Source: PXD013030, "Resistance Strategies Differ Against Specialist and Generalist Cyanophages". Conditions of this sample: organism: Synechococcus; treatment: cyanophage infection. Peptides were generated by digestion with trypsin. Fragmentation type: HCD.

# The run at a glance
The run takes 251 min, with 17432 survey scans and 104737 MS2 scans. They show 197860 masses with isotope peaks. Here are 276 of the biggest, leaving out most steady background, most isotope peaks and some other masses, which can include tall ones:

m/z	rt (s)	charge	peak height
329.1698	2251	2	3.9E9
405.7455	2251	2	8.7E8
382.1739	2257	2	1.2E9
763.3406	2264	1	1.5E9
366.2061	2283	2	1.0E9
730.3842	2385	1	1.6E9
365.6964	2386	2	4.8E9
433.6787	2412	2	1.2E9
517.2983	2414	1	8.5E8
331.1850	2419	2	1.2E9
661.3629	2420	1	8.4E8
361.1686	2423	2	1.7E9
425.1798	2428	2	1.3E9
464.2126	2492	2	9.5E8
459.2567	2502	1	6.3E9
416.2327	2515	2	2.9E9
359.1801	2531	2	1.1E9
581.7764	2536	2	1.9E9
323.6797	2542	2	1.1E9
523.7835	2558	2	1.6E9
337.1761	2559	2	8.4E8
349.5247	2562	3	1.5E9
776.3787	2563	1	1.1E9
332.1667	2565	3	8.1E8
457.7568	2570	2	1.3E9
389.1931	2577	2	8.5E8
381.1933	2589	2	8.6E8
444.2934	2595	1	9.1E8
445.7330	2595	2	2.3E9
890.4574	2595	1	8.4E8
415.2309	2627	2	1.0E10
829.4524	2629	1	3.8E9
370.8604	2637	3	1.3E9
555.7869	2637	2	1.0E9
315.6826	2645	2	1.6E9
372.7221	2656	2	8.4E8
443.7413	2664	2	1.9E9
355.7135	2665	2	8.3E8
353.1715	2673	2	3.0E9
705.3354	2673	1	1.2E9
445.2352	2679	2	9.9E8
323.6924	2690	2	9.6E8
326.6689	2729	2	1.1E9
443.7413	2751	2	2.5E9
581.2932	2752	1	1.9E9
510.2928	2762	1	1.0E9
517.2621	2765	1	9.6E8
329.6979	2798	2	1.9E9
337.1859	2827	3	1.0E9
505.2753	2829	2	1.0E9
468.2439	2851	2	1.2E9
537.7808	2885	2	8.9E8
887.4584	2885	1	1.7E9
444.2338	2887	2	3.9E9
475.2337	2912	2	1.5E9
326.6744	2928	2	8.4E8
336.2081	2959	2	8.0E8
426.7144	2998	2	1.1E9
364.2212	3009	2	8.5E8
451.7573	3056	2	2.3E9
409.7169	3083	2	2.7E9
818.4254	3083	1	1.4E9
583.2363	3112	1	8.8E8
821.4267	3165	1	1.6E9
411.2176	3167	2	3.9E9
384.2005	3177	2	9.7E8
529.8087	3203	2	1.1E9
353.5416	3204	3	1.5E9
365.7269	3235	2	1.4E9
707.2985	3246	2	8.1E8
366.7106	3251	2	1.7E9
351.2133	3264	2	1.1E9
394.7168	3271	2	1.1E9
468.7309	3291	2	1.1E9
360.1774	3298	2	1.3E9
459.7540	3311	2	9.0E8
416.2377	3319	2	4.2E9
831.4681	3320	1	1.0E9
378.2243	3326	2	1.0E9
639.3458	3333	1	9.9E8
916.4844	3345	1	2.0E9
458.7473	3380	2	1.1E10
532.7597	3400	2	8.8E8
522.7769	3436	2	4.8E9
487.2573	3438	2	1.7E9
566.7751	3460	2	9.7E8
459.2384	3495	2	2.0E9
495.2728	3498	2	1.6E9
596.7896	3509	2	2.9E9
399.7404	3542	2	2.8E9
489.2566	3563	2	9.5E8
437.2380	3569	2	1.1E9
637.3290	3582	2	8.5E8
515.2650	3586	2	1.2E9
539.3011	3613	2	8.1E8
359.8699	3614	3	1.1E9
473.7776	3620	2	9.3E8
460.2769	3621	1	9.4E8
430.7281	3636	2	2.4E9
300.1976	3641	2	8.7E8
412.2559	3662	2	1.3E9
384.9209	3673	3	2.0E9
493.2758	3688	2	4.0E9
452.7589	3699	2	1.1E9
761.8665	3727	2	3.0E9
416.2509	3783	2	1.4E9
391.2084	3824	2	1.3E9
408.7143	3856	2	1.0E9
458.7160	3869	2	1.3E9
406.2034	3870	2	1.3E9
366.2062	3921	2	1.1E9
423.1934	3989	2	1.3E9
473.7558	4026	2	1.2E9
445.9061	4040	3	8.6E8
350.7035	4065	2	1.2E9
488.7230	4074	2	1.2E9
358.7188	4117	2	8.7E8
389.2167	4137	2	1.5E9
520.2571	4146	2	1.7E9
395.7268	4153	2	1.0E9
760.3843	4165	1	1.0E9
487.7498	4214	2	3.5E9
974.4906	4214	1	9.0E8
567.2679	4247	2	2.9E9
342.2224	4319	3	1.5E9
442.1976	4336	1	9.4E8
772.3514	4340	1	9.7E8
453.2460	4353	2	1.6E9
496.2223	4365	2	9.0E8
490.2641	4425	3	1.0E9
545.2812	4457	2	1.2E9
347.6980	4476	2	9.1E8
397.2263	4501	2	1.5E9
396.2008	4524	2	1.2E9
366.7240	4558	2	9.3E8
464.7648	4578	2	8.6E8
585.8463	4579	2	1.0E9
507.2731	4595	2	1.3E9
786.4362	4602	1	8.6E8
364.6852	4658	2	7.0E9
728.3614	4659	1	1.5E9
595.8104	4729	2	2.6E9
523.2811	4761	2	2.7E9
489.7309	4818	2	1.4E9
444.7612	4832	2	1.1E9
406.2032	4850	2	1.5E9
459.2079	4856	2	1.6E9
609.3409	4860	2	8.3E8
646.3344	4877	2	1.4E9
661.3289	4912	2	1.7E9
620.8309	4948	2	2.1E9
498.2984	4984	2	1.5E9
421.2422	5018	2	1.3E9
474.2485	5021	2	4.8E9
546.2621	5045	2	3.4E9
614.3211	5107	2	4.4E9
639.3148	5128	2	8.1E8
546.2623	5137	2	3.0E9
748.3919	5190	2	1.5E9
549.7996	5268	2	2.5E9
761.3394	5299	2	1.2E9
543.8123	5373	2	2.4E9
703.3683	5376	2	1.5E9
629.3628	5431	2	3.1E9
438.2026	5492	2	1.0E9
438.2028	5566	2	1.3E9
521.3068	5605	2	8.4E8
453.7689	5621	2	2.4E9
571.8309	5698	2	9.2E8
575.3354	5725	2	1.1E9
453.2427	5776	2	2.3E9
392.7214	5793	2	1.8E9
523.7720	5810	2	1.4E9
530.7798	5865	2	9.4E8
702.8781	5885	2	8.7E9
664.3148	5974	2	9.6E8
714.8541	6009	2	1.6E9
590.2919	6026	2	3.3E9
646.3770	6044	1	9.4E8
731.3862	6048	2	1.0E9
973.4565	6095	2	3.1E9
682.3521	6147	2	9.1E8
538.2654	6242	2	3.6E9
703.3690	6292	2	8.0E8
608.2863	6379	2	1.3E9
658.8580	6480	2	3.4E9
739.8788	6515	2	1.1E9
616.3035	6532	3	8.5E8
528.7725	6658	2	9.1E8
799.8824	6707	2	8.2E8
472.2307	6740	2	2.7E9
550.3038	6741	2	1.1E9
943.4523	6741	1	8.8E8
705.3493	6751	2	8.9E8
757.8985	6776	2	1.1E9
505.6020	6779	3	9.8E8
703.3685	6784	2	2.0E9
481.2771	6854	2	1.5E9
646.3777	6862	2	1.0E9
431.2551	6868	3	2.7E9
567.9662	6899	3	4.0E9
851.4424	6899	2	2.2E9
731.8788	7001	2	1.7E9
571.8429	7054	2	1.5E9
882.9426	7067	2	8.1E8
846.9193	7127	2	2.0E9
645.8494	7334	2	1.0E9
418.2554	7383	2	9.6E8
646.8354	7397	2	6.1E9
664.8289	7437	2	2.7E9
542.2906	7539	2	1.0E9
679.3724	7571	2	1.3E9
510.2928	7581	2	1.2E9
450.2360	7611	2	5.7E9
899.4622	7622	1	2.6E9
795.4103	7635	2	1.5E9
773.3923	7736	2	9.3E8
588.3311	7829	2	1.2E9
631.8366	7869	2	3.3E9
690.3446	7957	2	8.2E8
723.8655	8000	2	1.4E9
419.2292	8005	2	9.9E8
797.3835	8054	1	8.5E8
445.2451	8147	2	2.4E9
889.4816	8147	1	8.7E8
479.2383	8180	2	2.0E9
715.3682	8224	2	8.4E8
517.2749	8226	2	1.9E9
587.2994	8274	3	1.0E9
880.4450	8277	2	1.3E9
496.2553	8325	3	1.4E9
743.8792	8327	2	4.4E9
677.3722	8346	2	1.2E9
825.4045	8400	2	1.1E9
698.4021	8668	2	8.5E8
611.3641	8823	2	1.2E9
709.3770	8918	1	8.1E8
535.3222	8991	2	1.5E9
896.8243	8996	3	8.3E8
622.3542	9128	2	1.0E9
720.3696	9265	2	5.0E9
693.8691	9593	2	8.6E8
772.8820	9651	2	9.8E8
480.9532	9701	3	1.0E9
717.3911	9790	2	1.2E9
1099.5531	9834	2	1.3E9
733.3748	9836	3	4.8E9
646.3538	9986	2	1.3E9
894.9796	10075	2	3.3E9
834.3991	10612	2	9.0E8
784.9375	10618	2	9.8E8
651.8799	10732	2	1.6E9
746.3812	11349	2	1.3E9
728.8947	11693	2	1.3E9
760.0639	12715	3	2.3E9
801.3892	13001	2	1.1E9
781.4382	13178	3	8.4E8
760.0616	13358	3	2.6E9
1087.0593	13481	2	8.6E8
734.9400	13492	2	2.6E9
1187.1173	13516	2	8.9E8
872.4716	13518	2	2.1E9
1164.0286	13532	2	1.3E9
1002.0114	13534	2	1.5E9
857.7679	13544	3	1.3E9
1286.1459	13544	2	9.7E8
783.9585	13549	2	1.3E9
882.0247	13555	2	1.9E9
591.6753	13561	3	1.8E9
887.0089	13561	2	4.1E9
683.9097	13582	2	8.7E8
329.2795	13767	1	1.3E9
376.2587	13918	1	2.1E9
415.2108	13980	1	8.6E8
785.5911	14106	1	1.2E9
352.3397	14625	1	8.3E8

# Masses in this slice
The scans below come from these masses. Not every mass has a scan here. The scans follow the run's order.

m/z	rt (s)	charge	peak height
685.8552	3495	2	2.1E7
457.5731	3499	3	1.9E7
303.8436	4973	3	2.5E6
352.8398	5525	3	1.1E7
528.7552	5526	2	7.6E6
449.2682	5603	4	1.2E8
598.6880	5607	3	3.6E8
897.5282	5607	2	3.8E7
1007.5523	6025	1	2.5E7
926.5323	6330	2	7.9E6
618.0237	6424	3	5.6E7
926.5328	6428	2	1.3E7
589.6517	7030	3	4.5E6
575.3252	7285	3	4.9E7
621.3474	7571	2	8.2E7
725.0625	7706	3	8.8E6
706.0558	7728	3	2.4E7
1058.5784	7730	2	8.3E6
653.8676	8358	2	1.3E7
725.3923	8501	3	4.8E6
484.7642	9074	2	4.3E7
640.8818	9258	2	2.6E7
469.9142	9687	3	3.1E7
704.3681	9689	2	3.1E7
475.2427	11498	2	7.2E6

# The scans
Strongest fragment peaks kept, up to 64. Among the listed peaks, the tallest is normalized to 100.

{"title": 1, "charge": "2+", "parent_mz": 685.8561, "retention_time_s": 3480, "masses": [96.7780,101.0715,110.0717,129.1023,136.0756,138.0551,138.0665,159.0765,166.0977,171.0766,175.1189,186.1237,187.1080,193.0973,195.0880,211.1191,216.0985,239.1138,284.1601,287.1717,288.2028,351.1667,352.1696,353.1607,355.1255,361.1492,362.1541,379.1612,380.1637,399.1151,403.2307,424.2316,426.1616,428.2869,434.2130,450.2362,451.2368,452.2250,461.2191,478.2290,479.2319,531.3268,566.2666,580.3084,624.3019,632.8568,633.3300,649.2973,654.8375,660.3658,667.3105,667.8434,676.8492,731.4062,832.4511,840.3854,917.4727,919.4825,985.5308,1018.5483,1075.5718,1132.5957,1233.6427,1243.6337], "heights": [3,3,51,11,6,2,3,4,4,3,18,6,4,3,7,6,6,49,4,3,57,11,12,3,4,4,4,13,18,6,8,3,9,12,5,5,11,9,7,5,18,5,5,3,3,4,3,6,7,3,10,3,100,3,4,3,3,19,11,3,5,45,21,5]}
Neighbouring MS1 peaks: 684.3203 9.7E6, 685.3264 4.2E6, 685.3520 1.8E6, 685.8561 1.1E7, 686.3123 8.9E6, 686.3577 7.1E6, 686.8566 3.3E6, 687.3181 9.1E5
What each peak is:
- y1, 175.1189
- y5, 531.3268
- y6, 660.3658
- y7, 731.4062
- y8, 832.4511
- y9, 919.4825
- y10, 1018.5483
- y11, 1075.5718
- y12, 1132.5957
- y13, 1233.6427
- b2, 239.1138
- b4, 353.1607
- b5, 452.2250
- b9, 840.3854
- y9-H2O 2+, 451.2368
- b5-H2O, 434.2130
- a2, 211.1191
- a5, 424.2316
- precursor-H2O 2+, 676.8492
- internal-TG, 159.0765
- internal-VS, 187.1080
- internal-TGG, 216.0985
- imm(H), 110.0717
Best hit: HTGGVSTAETGVVR (very high)

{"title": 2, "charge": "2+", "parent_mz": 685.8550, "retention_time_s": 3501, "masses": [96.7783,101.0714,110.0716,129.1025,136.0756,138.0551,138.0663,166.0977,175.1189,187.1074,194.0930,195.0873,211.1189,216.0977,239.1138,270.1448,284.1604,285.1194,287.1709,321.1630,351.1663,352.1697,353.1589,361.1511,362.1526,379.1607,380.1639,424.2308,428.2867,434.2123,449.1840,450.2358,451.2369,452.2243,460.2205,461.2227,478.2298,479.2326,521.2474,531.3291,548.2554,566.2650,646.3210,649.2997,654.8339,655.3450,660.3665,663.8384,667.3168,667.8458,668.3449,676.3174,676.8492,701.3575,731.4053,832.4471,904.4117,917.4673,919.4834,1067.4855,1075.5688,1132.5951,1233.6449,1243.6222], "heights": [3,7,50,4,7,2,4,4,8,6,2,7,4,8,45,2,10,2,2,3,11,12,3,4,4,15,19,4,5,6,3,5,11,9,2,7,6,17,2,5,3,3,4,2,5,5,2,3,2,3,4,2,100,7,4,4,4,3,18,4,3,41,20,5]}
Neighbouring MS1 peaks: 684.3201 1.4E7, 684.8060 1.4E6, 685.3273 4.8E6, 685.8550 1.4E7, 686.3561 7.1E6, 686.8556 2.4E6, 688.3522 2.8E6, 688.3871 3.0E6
The same precursor as scan 1 and at about the same time. Shared peaks include scan 1's y5, y6, y7, y8, y9, y11, y12 and y13.
What each peak is:
- y1, 175.1189
- y5, 531.3291
- y6, 660.3665
- y7, 731.4053
- y8, 832.4471
- y9, 919.4834
- y11, 1075.5688
- y12, 1132.5951
- y13, 1233.6449
- b2, 239.1138
- b4, 353.1589
- b5, 452.2243
- y9-H2O 2+, 451.2369
- b5-H2O, 434.2123
- b6-H2O, 521.2474
- a2, 211.1189
- a5, 424.2308
- precursor-H2O 2+, 676.8492
- internal-VS, 187.1074
- internal-TGG, 216.0977
- imm(H), 110.0716
Best hit: HTGGVSTAETGVVR (very high)

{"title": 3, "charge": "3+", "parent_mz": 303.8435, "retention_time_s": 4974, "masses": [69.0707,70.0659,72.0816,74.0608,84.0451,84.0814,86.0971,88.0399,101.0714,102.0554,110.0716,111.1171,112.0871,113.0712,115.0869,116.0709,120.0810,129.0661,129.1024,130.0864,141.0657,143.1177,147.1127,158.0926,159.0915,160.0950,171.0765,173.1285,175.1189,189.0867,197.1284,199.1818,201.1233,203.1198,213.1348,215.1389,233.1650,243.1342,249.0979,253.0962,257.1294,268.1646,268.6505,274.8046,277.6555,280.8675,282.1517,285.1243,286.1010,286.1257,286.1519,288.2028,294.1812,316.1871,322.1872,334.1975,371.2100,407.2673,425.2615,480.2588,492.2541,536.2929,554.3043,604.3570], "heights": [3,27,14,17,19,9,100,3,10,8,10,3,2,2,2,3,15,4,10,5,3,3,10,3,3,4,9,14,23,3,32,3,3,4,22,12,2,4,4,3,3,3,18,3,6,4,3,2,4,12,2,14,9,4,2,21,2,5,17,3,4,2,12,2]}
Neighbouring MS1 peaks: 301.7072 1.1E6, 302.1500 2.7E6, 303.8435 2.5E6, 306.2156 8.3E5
What each peak is:
- y1, 175.1189
- y3, 425.2615
- y3 2+, 213.1348
- y4, 554.3043
- y4 2+, 277.6555
- y5 2+, 334.1975
- b2, 243.1342
- y1-NH3, 158.0926
- y4-H2O, 536.2929
- y4-H2O 2+, 268.6505
- a1, 102.0554
- a2, 215.1389
- imm(E-H2O), 84.0451
- imm(L/I), 86.0971
- imm(H), 110.0716
- imm(R-NH3), 112.0871
Best hit: ELLELHR (moderate) / ILEELHR (very low)

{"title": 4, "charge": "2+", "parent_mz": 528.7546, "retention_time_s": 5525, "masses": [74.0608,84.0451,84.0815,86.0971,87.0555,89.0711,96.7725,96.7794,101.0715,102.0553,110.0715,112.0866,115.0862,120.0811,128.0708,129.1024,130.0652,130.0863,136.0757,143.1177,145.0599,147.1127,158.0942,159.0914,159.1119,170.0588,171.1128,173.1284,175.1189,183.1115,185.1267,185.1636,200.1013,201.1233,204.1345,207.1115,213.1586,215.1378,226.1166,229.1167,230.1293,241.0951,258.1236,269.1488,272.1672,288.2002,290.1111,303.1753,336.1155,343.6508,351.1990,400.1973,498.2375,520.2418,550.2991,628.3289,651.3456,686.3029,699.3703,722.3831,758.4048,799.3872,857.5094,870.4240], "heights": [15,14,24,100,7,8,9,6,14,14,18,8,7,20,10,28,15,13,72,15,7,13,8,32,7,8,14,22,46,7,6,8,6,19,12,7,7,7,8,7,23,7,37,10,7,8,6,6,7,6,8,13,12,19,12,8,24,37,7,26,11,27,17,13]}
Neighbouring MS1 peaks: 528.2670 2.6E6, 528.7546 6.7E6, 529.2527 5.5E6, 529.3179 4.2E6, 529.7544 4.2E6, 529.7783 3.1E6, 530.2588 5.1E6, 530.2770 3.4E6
What each peak is:
- y1, 175.1189
- y4, 498.2375
- y6, 686.3029
- y7, 799.3872
- y7 2+, 400.1973
- y8, 870.4240
- b2, 258.1236
- y1-NH3, 158.0942
- a2, 230.1293
- precursor-NH3 2+, 520.2418
- imm(L/I), 86.0971
- imm(H), 110.0715
- imm(R-NH3), 112.0866
- imm(W), 159.0914
Best hit: WAIGMAHDR (very high)

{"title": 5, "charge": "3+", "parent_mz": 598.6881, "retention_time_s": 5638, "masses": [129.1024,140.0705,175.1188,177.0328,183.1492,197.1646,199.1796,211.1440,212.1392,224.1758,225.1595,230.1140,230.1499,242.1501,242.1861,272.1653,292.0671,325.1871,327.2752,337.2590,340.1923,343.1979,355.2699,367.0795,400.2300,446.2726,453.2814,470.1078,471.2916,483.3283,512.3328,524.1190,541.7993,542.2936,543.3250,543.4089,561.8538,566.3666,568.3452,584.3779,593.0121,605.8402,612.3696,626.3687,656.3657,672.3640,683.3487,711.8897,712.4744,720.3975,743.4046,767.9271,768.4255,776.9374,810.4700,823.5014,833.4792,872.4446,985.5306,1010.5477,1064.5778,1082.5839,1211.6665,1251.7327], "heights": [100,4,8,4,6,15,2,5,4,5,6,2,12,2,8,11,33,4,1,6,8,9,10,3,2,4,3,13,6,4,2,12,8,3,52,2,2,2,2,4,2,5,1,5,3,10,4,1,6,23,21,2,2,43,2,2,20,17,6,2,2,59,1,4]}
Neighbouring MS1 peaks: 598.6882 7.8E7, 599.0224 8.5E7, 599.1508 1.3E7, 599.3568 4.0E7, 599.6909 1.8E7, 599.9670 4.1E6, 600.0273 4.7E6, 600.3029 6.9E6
What each peak is:
- y1, 175.1188
- y4, 446.2726
- y5, 543.3250
- y5 2+, 272.1653
- y6, 672.3640
- y7, 743.4046
- y8, 872.4446
- y9, 985.5306
- y10, 1082.5839
- y10 2+, 541.7993
- y11 2+, 605.8402
- y12 2+, 656.3657
- y14 2+, 720.3975
- y15 2+, 776.9374
- y16 2+, 833.4792
- b2, 242.1861
- b3, 355.2699
- b5, 483.3283
- b6, 584.3779
- b7, 712.4744
- b12, 1251.7327
- b12 2+, 626.3687
- b16 2+, 810.4700
- y10-H2O, 1064.5778
- y14-NH3 2+, 711.8897
- y15-H2O 2+, 767.9271
- y15-NH3 2+, 768.4255
- b2-H2O, 224.1758
- b2-NH3, 225.1595
- b3-H2O, 337.2590
- b6-H2O, 566.3666
- a3, 327.2752
- precursor-NH3 3+, 593.0121
- internal-PL-CO, 183.1492
- internal-PL, 211.1440
- internal-TK-H2O, 212.1392
- internal-GAT, 230.1140
- internal-TK, 230.1499
- internal-IGA, 242.1501
- internal-PLE, 340.1923
- internal-IGAT, 343.1979
- y10 2+ iso1, 542.2936
Best hit: KLIGATKPLEAEPGTIR (very high)

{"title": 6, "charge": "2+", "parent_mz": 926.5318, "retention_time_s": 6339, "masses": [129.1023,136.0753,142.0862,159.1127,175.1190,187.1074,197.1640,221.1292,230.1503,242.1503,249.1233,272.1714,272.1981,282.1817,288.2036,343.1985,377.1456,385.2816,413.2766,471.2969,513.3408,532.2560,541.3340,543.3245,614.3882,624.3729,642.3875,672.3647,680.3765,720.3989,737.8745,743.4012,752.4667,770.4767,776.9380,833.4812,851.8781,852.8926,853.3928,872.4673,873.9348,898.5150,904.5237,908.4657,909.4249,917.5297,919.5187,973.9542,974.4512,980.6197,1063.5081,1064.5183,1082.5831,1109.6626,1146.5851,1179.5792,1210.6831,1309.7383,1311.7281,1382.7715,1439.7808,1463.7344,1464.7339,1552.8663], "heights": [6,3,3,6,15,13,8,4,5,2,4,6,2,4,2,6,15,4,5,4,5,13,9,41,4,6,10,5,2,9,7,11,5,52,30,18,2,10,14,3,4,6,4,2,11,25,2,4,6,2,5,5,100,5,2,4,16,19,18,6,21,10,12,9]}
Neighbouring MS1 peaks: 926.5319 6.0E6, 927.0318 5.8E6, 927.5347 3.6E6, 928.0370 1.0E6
Compared with scan 5, the neutral mass is about 58.01 Da heavier. Recurring here: scan 5's y1, y5, y6, y7, y10, y14 2+, y15 2+ and y16 2+. Moved by the same mass: scan 5's b3 to 413.2766, b5 to 541.3340, b6 to 642.3875, b7 to 770.4767, b12 to 1309.7383.
What each peak is:
- y1, 175.1190
- y2, 288.2036
- y5, 543.3245
- y6, 672.3647
- y7, 743.4012
- y10, 1082.5831
- y11, 1210.6831
- y12, 1311.7281
- y13, 1382.7715
- y14, 1439.7808
- y14 2+, 720.3989
- y15, 1552.8663
- y15 2+, 776.9380
- y16 2+, 833.4812
- b3, 413.2766
- b5, 541.3340
- b6, 642.3875
- b7, 770.4767
- b9, 980.6197
- b10, 1109.6626
- b12, 1309.7383
- b2-H2O, 282.1817
- b6-H2O, 624.3729
- b7-H2O, 752.4667
- a1, 159.1127
- a2, 272.1981
- a3, 385.2816
- a5, 513.3408
- a6, 614.3882
- precursor-H2O 2+, 917.5297
- internal-TK, 230.1503
- internal-IGA, 242.1503
- internal-IGAT, 343.1985
Best hit: K[Carboxymethyl]LIGATKPLEAEPGTIR (moderate)

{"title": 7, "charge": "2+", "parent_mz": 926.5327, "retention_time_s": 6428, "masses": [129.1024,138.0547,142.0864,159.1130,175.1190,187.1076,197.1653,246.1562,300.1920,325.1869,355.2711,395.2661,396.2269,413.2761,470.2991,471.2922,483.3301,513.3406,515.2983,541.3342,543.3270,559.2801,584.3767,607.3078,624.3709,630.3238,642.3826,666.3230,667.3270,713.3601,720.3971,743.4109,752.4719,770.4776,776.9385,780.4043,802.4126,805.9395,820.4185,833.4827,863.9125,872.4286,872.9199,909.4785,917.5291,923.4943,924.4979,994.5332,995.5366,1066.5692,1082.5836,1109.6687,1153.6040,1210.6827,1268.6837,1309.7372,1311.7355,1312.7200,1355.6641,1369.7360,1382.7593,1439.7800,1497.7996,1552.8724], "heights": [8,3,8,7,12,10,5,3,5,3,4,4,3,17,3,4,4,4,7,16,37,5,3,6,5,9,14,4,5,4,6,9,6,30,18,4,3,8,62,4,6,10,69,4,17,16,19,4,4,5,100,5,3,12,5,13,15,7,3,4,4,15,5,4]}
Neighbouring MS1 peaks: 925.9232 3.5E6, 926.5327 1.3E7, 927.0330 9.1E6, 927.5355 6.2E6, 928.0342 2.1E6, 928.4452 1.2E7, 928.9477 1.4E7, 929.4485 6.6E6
Compared with scan 5, this peptide measures about 58.01 Da heavier. Recurring here: that scan's y1, y5, y7, y10, y14 2+, y15 2+ and y16 2+. Moved by the same mass: scan 5's b2 to 300.1920, b3 to 413.2761, b5 to 541.3342, b6 to 642.3826, b7 to 770.4776.
What each peak is:
- y1, 175.1190
- y5, 543.3270
- y7, 743.4109
- y10, 1082.5836
- y11, 1210.6827
- y12, 1311.7355
- y13, 1382.7593
- y14, 1439.7800
- y14 2+, 720.3971
- y15, 1552.8724
- y15 2+, 776.9385
- y16 2+, 833.4827
- b2, 300.1920
- b3, 413.2761
- b4, 470.2991
- b5, 541.3342
- b6, 642.3826
- b7, 770.4776
- b12, 1309.7372
- b3-H2O, 395.2661
- b6-H2O, 624.3709
- b7-H2O, 752.4719
- a1, 159.1130
- a5, 513.3406
- precursor-H2O 2+, 917.5291
- y12 iso1, 1312.7200
Best hit: K[Carboxymethyl]LIGATKPLEAEPGTIR (moderate)

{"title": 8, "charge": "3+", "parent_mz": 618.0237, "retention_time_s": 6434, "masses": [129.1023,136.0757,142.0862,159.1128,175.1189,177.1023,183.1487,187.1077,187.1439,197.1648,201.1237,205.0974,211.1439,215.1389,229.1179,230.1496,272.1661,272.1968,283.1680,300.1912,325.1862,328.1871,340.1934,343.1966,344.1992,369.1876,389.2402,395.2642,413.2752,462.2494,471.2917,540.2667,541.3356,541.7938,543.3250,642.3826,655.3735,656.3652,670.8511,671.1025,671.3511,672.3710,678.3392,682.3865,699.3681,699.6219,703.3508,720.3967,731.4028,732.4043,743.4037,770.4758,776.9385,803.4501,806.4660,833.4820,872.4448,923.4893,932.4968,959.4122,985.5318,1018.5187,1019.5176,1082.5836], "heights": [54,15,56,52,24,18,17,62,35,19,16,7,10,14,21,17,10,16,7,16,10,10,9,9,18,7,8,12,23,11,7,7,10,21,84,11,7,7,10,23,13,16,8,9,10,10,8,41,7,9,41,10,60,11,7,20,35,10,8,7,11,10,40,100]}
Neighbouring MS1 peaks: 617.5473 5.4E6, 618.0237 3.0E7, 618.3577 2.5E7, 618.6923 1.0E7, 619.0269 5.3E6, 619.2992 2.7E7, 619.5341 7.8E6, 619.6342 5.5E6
Relative to scan 5, the neutral mass is about 58.01 Da heavier. Recurring here: scan 5's y8, y9, y10, y10 2+, y12 2+, y14 2+, y15 2+ and y16 2+. Shifted by that mass: scan 5's b2 to 300.1912, b3 to 413.2752, b5 to 541.3356, b6 to 642.3826, b7 to 770.4758.
What each peak is:
- y1, 175.1189
- y5, 543.3250
- y5 2+, 272.1661
- y6, 672.3710
- y7, 743.4037
- y8, 872.4448
- y9, 985.5318
- y10, 1082.5836
- y10 2+, 541.7938
- y12 2+, 656.3652
- y14 2+, 720.3967
- y15 2+, 776.9385
- y16 2+, 833.4820
- b2, 300.1912
- b3, 413.2752
- b5, 541.3356
- b6, 642.3826
- b7, 770.4758
- b12 2+, 655.3735
- b14 2+, 732.4043
- b2-NH3, 283.1680
- b2-NH3 2+, 142.0862
- b3-H2O, 395.2642
- a1, 159.1128
- a2, 272.1968
- internal-PL-CO, 183.1487
- internal-TI-CO, 187.1439
- internal-PL, 211.1439
- internal-TI, 215.1389
- internal-TK, 230.1496
- internal-IGAT, 343.1966
- internal-PLEAE, 540.2667
Best hit: K[Carboxymethyl]LIGATKPLEAEPGTIR (moderate)

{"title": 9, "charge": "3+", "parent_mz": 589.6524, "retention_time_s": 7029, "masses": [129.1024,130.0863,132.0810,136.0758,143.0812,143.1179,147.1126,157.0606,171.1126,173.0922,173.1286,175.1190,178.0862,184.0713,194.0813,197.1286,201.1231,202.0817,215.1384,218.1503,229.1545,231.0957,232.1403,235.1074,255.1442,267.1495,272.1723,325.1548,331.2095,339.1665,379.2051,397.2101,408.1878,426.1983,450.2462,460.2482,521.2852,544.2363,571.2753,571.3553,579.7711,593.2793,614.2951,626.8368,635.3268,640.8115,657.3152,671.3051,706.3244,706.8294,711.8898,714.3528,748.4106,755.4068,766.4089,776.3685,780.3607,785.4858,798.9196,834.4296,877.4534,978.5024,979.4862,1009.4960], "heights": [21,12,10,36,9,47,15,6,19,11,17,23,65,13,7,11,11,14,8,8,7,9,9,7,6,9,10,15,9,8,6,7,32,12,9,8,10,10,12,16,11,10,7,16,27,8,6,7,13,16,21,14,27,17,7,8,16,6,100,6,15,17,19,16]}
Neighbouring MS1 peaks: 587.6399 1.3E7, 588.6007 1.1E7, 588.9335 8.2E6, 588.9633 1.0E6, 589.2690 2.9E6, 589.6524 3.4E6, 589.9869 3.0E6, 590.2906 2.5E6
What each peak is:
- y1, 175.1190
- y2, 272.1723
- y11 2+, 626.8368
- y13 2+, 711.8898
- y14 2+, 755.4068
- y15 2+, 798.9196
- b2, 171.1126
- y2-NH3, 255.1442
- a2, 143.1179
Best hit: AVSSGLGRPEVEAELPR (high)

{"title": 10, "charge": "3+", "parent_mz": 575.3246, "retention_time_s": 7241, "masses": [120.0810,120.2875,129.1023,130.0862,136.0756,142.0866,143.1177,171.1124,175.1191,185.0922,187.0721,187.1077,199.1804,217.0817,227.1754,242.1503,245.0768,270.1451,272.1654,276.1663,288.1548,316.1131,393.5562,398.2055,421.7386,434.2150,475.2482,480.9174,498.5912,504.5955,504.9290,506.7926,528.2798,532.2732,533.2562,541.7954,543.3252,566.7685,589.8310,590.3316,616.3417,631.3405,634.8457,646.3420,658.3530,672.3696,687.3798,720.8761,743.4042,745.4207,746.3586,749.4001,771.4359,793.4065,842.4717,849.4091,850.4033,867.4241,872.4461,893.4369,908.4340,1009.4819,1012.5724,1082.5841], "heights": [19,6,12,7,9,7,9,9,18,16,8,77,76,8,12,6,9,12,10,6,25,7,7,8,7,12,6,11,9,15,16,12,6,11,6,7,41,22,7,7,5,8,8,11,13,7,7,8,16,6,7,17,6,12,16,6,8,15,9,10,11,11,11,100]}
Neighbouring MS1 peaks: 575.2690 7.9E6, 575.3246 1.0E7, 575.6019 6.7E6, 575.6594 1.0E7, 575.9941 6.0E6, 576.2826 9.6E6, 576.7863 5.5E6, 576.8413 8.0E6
Compared with scan 5, this peptide measures about 70.09 Da lighter. The peaks in common include that scan's y1, y5, y5 2+, y6, y7, y8, y10 and y10 2+.
What each peak is:
- y1, 175.1191
- y5, 543.3252
- y5 2+, 272.1654
- y6, 672.3696
- y7, 743.4042
- y8, 872.4461
- y10, 1082.5841
- y10 2+, 541.7954
- y11 2+, 634.8457
- y14 2+, 749.4001
- b2, 227.1754
- b12-NH3 2+, 631.3405
- a2, 199.1804
- internal-IGA, 242.1503
Best hit: LIGATK[Carboxymethyl]PLEAEPGTIR (moderate)

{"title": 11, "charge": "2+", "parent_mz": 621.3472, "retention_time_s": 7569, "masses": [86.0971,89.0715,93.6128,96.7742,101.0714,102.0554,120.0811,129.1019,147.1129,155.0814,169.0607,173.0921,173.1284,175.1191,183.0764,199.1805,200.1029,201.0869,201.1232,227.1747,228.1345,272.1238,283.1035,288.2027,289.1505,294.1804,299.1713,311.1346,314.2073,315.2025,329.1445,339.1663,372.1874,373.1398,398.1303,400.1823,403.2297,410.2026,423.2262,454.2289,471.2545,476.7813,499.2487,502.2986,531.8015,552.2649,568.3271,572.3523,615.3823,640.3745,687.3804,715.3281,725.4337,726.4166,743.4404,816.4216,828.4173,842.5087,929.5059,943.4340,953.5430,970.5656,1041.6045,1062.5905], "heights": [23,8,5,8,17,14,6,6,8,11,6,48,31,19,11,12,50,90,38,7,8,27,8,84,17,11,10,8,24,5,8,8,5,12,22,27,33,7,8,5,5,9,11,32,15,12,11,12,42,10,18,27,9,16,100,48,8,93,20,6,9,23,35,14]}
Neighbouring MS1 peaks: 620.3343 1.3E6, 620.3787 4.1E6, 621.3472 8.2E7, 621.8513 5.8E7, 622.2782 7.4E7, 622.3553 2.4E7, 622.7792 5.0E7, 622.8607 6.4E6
What each peak is: -
Best hit: no peptide assigned

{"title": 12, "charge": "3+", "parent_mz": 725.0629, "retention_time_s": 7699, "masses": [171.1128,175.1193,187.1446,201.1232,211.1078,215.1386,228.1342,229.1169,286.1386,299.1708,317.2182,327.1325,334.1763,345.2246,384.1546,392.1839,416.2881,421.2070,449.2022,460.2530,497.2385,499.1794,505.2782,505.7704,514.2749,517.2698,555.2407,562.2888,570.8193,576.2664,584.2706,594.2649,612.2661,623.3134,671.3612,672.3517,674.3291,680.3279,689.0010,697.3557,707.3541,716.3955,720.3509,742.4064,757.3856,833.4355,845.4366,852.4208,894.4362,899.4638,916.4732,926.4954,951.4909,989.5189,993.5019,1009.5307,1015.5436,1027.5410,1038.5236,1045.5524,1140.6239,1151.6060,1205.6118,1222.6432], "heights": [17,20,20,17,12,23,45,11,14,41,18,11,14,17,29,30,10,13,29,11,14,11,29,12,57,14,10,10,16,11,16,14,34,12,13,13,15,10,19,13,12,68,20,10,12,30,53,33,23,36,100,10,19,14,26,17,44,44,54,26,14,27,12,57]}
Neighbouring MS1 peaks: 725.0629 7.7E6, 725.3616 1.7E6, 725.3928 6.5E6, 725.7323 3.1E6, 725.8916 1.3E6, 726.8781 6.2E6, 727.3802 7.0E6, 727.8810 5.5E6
What each peak is:
- y3, 317.2182
- y4, 416.2881
- y7, 716.3955
- y8, 845.4366
- y9, 916.4732
- y10, 1015.5436
- b2, 215.1386
- b6, 742.4064
- b9, 1045.5524
- b8-H2O, 926.4954
- b9-H2O, 1027.5410
- b9-H2O 2+, 514.2749
- b10-H2O, 1140.6239
- b10-H2O 2+, 570.8193
- a2, 187.1446
Best hit: ITINK[Carbamidomethyl]DTTTIVAEGNEVAVK (very low) / ITINKD[Carbamidomethyl]TTTIVAEGNEVAVK (very low) / [Carbamidomethyl]-ITINKDTTTIVAEGNEVAVK (very low)

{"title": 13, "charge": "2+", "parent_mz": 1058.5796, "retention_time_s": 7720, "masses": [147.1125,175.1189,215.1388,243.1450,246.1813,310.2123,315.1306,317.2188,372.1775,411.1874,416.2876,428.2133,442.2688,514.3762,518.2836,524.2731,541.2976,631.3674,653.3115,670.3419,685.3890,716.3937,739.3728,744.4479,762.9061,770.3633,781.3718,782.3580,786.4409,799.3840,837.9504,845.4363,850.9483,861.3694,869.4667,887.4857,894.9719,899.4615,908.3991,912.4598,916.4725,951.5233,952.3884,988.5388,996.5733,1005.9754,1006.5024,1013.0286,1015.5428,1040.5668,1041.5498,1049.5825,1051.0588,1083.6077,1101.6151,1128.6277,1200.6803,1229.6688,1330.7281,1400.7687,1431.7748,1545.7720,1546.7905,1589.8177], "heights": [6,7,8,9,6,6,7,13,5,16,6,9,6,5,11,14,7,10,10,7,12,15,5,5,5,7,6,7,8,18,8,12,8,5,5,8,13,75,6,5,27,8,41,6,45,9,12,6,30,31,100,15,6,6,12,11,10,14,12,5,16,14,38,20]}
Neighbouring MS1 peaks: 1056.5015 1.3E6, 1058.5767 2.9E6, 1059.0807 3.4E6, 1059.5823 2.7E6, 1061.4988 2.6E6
What each peak is:
- y1, 147.1125
- y2, 246.1813
- y3, 317.2188
- y4, 416.2876
- y7, 716.3937
- y8, 845.4363
- y9, 916.4725
- y10, 1015.5428
- y11, 1128.6277
- y12, 1229.6688
- y13, 1330.7281
- y14, 1431.7748
- y15, 1546.7905
- y16 2+, 837.9504
- y17 2+, 894.9719
- y18 2+, 951.5233
- b2, 215.1388
- b4, 442.2688
- b6, 685.3890
- b7, 786.4409
- b8, 887.4857
- b9, 988.5388
- b10, 1101.6151
- b11, 1200.6803
- b13, 1400.7687
- b16 2+, 850.9483
- y9-NH3, 899.4615
- b3-H2O, 310.2123
- b8-H2O, 869.4667
- b10-H2O, 1083.6077
- precursor-H2O 2+, 1049.5825
- internal-NK, 243.1450
Best hit: ITINKDTTTIVAEGNEVAVK (very high)

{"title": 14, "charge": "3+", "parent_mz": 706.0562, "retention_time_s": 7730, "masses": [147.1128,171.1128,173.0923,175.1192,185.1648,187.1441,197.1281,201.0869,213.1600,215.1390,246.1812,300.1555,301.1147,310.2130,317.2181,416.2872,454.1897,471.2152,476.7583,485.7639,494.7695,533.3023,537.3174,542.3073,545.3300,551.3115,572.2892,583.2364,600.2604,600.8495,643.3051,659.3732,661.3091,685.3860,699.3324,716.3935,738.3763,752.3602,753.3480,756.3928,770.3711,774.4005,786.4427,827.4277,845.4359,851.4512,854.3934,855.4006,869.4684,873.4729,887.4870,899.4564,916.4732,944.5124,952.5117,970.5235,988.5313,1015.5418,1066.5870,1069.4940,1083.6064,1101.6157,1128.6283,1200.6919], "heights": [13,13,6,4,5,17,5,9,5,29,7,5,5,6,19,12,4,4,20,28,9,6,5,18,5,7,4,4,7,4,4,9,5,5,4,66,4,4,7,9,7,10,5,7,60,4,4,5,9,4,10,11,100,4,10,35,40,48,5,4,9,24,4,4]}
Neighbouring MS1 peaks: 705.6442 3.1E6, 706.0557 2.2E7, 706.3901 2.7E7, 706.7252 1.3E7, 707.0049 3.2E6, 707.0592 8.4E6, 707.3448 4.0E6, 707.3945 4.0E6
Same neutral mass as scan 13, at another charge and at about the same time. The peaks in common include that scan's y2, y3, y4, y7, y8, y9, y10 and y11.
What each peak is:
- y1, 147.1128
- y2, 246.1812
- y3, 317.2181
- y4, 416.2872
- y5, 545.3300
- y6, 659.3732
- y7, 716.3935
- y8, 845.4359
- y9, 916.4732
- y10, 1015.5418
- y11, 1128.6283
- b2, 215.1390
- b6, 685.3860
- b7, 786.4427
- b8, 887.4870
- b9, 988.5313
- b9 2+, 494.7695
- b10, 1101.6157
- b10 2+, 551.3115
- b11, 1200.6919
- b11 2+, 600.8495
- y8-H2O, 827.4277
- b2-H2O, 197.1281
- b3-H2O, 310.2130
- b8-H2O, 869.4684
- b9-H2O, 970.5235
- b9-H2O 2+, 485.7639
- b10-H2O, 1083.6064
- b10-H2O 2+, 542.3073
- a2, 187.1441
- internal-VA, 171.1128
- internal-AE-CO, 173.0923
- internal-IV-CO, 185.1648
- internal-AE, 201.0869
- internal-IV, 213.1600
- internal-VAE, 300.1555
- internal-EGN, 301.1147
Best hit: ITINKDTTTIVAEGNEVAVK (very high)

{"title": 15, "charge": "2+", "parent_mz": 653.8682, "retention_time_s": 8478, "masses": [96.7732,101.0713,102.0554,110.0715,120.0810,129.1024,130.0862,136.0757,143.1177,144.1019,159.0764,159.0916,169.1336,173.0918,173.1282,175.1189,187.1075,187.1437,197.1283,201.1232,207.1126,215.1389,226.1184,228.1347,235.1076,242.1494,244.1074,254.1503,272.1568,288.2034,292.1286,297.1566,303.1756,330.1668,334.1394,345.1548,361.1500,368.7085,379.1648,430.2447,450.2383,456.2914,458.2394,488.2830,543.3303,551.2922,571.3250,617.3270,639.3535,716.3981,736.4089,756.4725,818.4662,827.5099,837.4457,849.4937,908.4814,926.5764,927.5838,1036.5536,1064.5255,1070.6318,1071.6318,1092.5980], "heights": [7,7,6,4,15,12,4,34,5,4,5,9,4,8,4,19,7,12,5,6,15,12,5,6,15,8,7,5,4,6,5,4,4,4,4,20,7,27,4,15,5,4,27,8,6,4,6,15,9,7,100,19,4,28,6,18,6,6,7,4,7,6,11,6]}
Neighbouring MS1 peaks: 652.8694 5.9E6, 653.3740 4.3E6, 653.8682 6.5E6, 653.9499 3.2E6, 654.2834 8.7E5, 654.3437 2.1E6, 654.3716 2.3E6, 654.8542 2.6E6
What each peak is:
- y1, 175.1189
- y7, 639.3535
- y8, 736.4089
- y8 2+, 368.7085
- y9, 849.4937
- y11, 1092.5980
- b2, 215.1389
- b3, 272.1568
- b4, 458.2394
- b5, 571.3250
- b2-H2O, 197.1283
- b3-H2O, 254.1503
- a2, 187.1437
- a4, 430.2447
- a5, 543.3303
- internal-TGW, 345.1548
- imm(W), 159.0916
Best hit: ITGWLPPGGPGVR (very high)

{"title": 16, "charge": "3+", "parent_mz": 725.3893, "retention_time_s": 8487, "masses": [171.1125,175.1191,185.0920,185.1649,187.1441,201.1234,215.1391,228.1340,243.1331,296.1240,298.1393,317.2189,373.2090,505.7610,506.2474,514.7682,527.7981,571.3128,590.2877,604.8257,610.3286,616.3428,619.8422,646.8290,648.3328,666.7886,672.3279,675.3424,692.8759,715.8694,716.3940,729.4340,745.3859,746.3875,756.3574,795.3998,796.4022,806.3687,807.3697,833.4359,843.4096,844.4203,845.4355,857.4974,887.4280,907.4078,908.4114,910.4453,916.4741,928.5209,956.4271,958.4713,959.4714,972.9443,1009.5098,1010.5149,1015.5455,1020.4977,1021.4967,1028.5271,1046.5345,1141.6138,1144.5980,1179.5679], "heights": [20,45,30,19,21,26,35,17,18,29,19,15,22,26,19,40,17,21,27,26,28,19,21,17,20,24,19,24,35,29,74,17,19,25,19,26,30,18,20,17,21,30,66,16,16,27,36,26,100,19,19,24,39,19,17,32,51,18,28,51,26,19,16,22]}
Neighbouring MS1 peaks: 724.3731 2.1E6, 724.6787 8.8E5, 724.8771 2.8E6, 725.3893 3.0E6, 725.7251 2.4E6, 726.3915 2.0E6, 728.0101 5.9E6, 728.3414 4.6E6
What each peak is:
- y3, 317.2189
- y7, 716.3940
- y8, 845.4355
- y9, 916.4741
- y10, 1015.5455
- b2, 215.1391
- b9, 1046.5345
- b9-H2O, 1028.5271
- b9-H2O 2+, 514.7682
- b10-H2O, 1141.6138
- b10-H2O 2+, 571.3128
- a2, 187.1441
Best hit: ITINK[Carboxymethyl]DTTTIVAEGNEVAVK (very low)

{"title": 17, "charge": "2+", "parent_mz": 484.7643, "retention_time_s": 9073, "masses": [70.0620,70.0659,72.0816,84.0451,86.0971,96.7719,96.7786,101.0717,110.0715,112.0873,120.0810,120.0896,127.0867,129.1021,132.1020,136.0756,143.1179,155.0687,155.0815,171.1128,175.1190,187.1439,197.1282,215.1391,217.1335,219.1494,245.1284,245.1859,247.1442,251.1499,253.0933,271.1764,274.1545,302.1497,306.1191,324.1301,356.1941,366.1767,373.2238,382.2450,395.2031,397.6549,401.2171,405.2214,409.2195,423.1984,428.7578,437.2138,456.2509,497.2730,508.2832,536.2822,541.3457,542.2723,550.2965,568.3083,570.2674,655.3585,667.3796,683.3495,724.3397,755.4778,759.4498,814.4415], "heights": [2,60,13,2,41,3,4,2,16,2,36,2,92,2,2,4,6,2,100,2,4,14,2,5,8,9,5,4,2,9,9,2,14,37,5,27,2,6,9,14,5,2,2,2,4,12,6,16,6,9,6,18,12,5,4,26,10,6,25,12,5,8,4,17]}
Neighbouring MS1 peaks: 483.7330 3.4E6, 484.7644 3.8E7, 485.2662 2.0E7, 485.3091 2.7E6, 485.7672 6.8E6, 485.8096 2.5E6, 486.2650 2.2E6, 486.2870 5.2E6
What each peak is:
- y1, 132.1020
- y2, 245.1859
- y3, 382.2450
- y4, 497.2730
- y5, 568.3083
- y6, 667.3796
- y7, 814.4415
- y8 2+, 456.2509
- b2, 155.0815
- b3, 302.1497
- b4, 401.2171
- b7, 724.3397
- y5-H2O, 550.2965
- a2, 127.0867
- a3, 274.1545
- a4, 373.2238
- internal-VA-CO, 143.1179
- internal-VA, 171.1128
- internal-PF-CO, 217.1335
- internal-FV-CO, 219.1494
- internal-PF, 245.1284
- internal-FV, 247.1442
- internal-HL, 251.1499
- internal-DH, 253.0933
- internal-ADH, 324.1301
- internal-DHL, 366.1767
- internal-VADH, 423.1984
- internal-ADHL, 437.2138
- imm(P), 70.0659
- imm(V), 72.0816
- imm(L/I), 86.0971
- imm(H), 110.0715
- imm(F), 120.0810
Best hit: GPFVADHLL (very high)

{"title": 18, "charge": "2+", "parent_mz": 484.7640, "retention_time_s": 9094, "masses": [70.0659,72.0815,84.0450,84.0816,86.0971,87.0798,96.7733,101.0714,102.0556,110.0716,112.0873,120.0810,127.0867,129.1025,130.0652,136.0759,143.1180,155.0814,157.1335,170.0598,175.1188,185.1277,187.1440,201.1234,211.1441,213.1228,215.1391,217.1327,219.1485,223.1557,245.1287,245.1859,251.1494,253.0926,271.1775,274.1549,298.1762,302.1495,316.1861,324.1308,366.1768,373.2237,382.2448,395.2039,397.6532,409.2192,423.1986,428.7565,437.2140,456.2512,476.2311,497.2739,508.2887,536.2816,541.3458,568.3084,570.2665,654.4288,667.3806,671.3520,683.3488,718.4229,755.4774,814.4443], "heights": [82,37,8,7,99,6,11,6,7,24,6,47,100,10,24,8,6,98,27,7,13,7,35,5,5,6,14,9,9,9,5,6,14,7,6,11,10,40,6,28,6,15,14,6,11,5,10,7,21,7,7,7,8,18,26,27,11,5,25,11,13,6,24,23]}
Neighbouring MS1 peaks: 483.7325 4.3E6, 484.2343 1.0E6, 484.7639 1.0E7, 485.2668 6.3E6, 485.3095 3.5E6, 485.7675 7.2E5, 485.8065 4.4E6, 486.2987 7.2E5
The same precursor as scan 17 and at about the same time. Recurring here: that scan's b3, y2, y3, y4, y5, y6, y7 and y8 2+.
What each peak is:
- y2, 245.1859
- y3, 382.2448
- y4, 497.2739
- y5, 568.3084
- y6, 667.3806
- y7, 814.4443
- y8 2+, 456.2512
- b2, 155.0814
- b3, 302.1495
- a2, 127.0867
- a3, 274.1549
- internal-PF-CO, 217.1327
- internal-HL-CO, 223.1557
- internal-PF, 245.1287
- internal-HL, 251.1494
- internal-DH, 253.0926
- internal-ADH, 324.1308
- internal-DHL, 366.1768
- internal-VADH, 423.1986
- internal-ADHL, 437.2140
- imm(P), 70.0659
- imm(V), 72.0815
- imm(L/I), 86.0971
- imm(H), 110.0716
- imm(F), 120.0810
Best hit: GPFVADHLL (very high)

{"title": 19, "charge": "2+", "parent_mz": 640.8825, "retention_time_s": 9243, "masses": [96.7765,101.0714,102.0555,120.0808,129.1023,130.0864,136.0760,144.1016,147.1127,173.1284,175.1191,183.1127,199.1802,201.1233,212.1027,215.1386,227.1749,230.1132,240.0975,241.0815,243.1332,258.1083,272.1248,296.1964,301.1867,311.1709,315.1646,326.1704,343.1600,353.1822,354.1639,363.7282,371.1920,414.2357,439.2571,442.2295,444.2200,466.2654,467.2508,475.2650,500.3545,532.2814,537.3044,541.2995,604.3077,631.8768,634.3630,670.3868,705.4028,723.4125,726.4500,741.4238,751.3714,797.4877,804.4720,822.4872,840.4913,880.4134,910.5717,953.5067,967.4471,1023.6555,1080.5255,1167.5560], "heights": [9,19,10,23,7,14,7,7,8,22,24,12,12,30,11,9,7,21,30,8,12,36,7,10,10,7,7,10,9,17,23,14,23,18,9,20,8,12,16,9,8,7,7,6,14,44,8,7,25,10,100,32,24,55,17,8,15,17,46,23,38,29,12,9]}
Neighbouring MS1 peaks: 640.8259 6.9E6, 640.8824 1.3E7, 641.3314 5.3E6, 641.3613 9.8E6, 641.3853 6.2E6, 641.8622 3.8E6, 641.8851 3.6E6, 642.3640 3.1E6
What each peak is:
- y1, 175.1191
- y4, 500.3545
- y6, 726.4500
- y6 2+, 363.7282
- y7, 797.4877
- y8, 910.5717
- y9, 1023.6555
- b2, 258.1083
- b3, 371.1920
- b2-H2O, 240.0975
- b2-NH3, 241.0815
- b3-H2O, 353.1822
- b3-NH3, 354.1639
- b4-H2O, 466.2654
- b4-NH3, 467.2508
- b5-H2O, 537.3044
- a1, 101.0714
- a2, 230.1132
- precursor-H2O 2+, 631.8768
- internal-IL-CO, 199.1802
- internal-EI-CO, 215.1386
- internal-IL, 227.1749
- internal-EI, 243.1332
- imm(E), 102.0555
Best hit: QEILAPEIIVR (very high)

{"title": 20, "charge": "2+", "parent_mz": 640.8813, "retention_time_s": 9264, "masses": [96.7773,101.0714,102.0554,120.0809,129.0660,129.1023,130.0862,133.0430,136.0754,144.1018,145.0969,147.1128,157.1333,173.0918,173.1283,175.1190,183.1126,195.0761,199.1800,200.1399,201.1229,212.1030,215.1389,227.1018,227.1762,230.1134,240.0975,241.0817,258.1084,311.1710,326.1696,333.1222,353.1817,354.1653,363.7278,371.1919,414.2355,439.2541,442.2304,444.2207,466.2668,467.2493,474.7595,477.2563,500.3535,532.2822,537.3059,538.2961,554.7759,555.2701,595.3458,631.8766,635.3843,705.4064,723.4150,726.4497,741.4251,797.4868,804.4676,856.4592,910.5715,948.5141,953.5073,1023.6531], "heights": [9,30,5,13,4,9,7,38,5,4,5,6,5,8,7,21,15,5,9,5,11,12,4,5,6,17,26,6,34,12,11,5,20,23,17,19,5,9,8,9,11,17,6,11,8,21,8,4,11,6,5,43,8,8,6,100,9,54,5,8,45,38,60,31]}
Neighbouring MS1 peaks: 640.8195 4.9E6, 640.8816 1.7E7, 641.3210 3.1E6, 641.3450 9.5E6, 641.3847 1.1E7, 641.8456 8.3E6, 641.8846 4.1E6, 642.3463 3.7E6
The same precursor as scan 19 and at about the same time. Shared peaks include scan 19's b3, y1, y4, y6, y6 2+, y7, y8 and y9.
What each peak is:
- y1, 175.1190
- y4, 500.3535
- y6, 726.4497
- y6 2+, 363.7278
- y7, 797.4868
- y8, 910.5715
- y9, 1023.6531
- b2, 258.1084
- b3, 371.1919
- b2-H2O, 240.0975
- b2-NH3, 241.0817
- b3-H2O, 353.1817
- b3-NH3, 354.1653
- b4-H2O, 466.2668
- b4-NH3, 467.2493
- b5-H2O, 537.3059
- a1, 101.0714
- a2, 230.1134
- precursor-H2O 2+, 631.8766
- internal-IL-CO, 199.1800
- internal-PE, 227.1018
- internal-IL, 227.1762
- imm(E), 102.0554
Best hit: QEILAPEIIVR (very high)

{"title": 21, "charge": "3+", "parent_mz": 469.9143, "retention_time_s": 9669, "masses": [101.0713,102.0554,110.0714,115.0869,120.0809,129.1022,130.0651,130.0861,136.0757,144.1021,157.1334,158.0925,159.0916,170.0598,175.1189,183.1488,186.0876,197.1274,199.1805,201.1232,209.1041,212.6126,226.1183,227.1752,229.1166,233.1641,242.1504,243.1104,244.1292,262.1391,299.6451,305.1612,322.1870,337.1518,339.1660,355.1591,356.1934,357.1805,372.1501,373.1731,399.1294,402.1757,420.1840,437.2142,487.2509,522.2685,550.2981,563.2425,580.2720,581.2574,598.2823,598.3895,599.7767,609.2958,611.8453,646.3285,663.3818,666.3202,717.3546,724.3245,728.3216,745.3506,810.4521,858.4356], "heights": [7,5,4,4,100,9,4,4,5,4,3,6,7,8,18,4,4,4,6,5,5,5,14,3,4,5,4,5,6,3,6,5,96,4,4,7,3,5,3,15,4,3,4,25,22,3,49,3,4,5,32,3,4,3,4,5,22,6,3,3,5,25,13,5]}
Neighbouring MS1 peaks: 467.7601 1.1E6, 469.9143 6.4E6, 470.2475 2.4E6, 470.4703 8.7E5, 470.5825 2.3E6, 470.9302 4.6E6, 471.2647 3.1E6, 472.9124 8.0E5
What each peak is:
- y1, 175.1189
- y2, 322.1870
- y3, 437.2142
- y4, 550.2981
- y5, 663.3818
- y6, 810.4521
- b2, 244.1292
- b3, 373.1731
- b5, 598.2823
- b5 2+, 299.6451
- b6, 745.3506
- b7, 858.4356
- y1-NH3, 158.0925
- y2-NH3, 305.1612
- y3-NH3, 420.1840
- b2-H2O, 226.1183
- b3-H2O, 355.1591
- b5-H2O, 580.2720
- b5-NH3, 581.2574
- b6-NH3, 728.3216
- a6, 717.3546
- internal-LL-CO, 199.1805
- internal-LD-CO, 201.1232
- internal-LL, 227.1752
- internal-LD, 229.1166
- imm(Q), 101.0713
- imm(E), 102.0554
- imm(F), 120.0809
Best hit: KN[Deamidated]EPQFLLDFR (very high)

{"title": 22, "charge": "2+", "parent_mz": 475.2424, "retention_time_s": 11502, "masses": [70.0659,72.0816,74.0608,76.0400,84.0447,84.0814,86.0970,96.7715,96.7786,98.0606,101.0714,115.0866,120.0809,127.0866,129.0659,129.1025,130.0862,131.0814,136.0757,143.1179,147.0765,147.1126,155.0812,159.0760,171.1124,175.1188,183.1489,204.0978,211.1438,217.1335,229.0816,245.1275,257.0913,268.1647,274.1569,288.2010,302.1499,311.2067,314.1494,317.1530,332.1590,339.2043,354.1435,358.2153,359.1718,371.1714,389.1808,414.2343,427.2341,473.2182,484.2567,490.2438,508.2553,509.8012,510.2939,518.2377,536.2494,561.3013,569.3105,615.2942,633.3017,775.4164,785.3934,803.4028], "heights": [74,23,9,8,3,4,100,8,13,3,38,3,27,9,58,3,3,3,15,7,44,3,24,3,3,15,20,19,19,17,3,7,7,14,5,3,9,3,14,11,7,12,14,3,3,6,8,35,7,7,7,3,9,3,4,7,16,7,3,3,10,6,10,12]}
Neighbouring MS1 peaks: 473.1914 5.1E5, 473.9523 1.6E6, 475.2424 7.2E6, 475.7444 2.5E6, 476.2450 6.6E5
What each peak is:
- y1, 76.0400
- y2, 147.0765
- y3, 204.0978
- y5, 414.2343
- y6, 561.3013
- b2, 155.0812
- b3, 302.1499
- b4, 389.1808
- b5, 536.2494
- b6, 633.3017
- b8, 803.4028
- y2-H2O, 129.0659
- b4-H2O, 371.1714
- b5-H2O, 518.2377
- b6-H2O, 615.2942
- b8-H2O, 785.3934
- a2, 127.0866
- a3, 274.1569
- a5, 508.2553
- a8, 775.4164
- internal-LG-CO, 143.1179
- internal-LG, 171.1124
- internal-PL-CO, 183.1489
- internal-PL, 211.1438
- internal-PF-CO, 217.1335
- internal-PF, 245.1275
- internal-PLG, 268.1647
- internal-PFS-H2O, 314.1494
- internal-PFS, 332.1590
- internal-PLGA, 339.2043
- internal-FPL, 358.2153
- imm(P), 70.0659
- imm(L/I), 86.0970
- imm(F), 120.0809
Best hit: GPFSFPLGAG (very high)

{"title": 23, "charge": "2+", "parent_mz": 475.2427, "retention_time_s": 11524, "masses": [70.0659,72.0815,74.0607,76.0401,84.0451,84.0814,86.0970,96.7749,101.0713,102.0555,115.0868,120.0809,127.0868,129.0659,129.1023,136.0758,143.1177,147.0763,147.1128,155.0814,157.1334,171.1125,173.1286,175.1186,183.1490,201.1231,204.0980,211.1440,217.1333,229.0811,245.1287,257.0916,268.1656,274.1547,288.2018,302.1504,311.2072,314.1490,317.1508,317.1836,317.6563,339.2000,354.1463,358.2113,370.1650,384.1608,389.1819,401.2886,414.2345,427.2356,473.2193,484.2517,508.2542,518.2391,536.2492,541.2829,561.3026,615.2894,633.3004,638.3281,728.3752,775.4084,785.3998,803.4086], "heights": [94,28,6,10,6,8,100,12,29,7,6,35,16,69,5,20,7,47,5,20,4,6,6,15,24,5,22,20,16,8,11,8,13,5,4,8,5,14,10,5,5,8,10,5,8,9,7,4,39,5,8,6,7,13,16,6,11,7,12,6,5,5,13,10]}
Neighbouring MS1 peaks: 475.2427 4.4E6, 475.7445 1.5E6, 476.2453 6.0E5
Same precursor as scan 22 and at about the same time. Recurring here: that scan's b5, b6, b8, y1, y2, y3, y5 and y6.
What each peak is:
- y1, 76.0401
- y2, 147.0763
- y3, 204.0980
- y4, 317.1836
- y5, 414.2345
- y6, 561.3026
- b2, 155.0814
- b3, 302.1504
- b4, 389.1819
- b5, 536.2492
- b6, 633.3004
- b8, 803.4086
- y2-H2O, 129.0659
- b5-H2O, 518.2391
- b6-H2O, 615.2894
- b7-H2O, 728.3752
- b8-H2O, 785.3998
- a2, 127.0868
- a3, 274.1547
- a5, 508.2542
- a8, 775.4084
- internal-LG-CO, 143.1177
- internal-LG, 171.1125
- internal-PL-CO, 183.1490
- internal-PL, 211.1440
- internal-PF-CO, 217.1333
- internal-PF, 245.1287
- internal-PLG, 268.1656
- internal-PLGA, 339.2000
- internal-FPL, 358.2113
- imm(P), 70.0659
- imm(L/I), 86.0970
- imm(F), 120.0809
Best hit: GPFSFPLGAG (very high)

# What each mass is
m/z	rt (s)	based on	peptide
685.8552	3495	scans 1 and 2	HTGGVSTAETGVVR
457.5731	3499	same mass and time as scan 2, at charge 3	HTGGVSTAETGVVR
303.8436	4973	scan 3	ELLELHR (uncertain)
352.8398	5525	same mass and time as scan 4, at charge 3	WAIGMAHDR
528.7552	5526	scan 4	WAIGMAHDR
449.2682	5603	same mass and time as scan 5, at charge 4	KLIGATKPLEAEPGTIR
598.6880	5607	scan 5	KLIGATKPLEAEPGTIR
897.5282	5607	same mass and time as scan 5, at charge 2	KLIGATKPLEAEPGTIR
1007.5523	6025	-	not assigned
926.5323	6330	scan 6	K[Carboxymethyl]LIGATKPLEAEPGTIR (uncertain)
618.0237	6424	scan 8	K[Carboxymethyl]LIGATKPLEAEPGTIR (uncertain)
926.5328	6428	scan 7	K[Carboxymethyl]LIGATKPLEAEPGTIR (uncertain)
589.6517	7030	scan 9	AVSSGLGRPEVEAELPR
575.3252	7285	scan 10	LIGATK[Carboxymethyl]PLEAEPGTIR (uncertain)
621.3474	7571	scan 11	not assigned
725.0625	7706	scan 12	ITINK[Carbamidomethyl]DTTTIVAEGNEVAVK (only a guess)
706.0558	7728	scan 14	ITINKDTTTIVAEGNEVAVK
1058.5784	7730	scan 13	ITINKDTTTIVAEGNEVAVK
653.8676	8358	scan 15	ITGWLPPGGPGVR
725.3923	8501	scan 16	ITINK[Carboxymethyl]DTTTIVAEGNEVAVK (only a guess)
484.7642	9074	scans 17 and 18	GPFVADHLL
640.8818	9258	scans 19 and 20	QEILAPEIIVR
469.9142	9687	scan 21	KN[Deamidated]EPQFLLDFR
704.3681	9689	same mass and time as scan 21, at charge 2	KN[Deamidated]EPQFLLDFR
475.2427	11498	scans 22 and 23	GPFSFPLGAG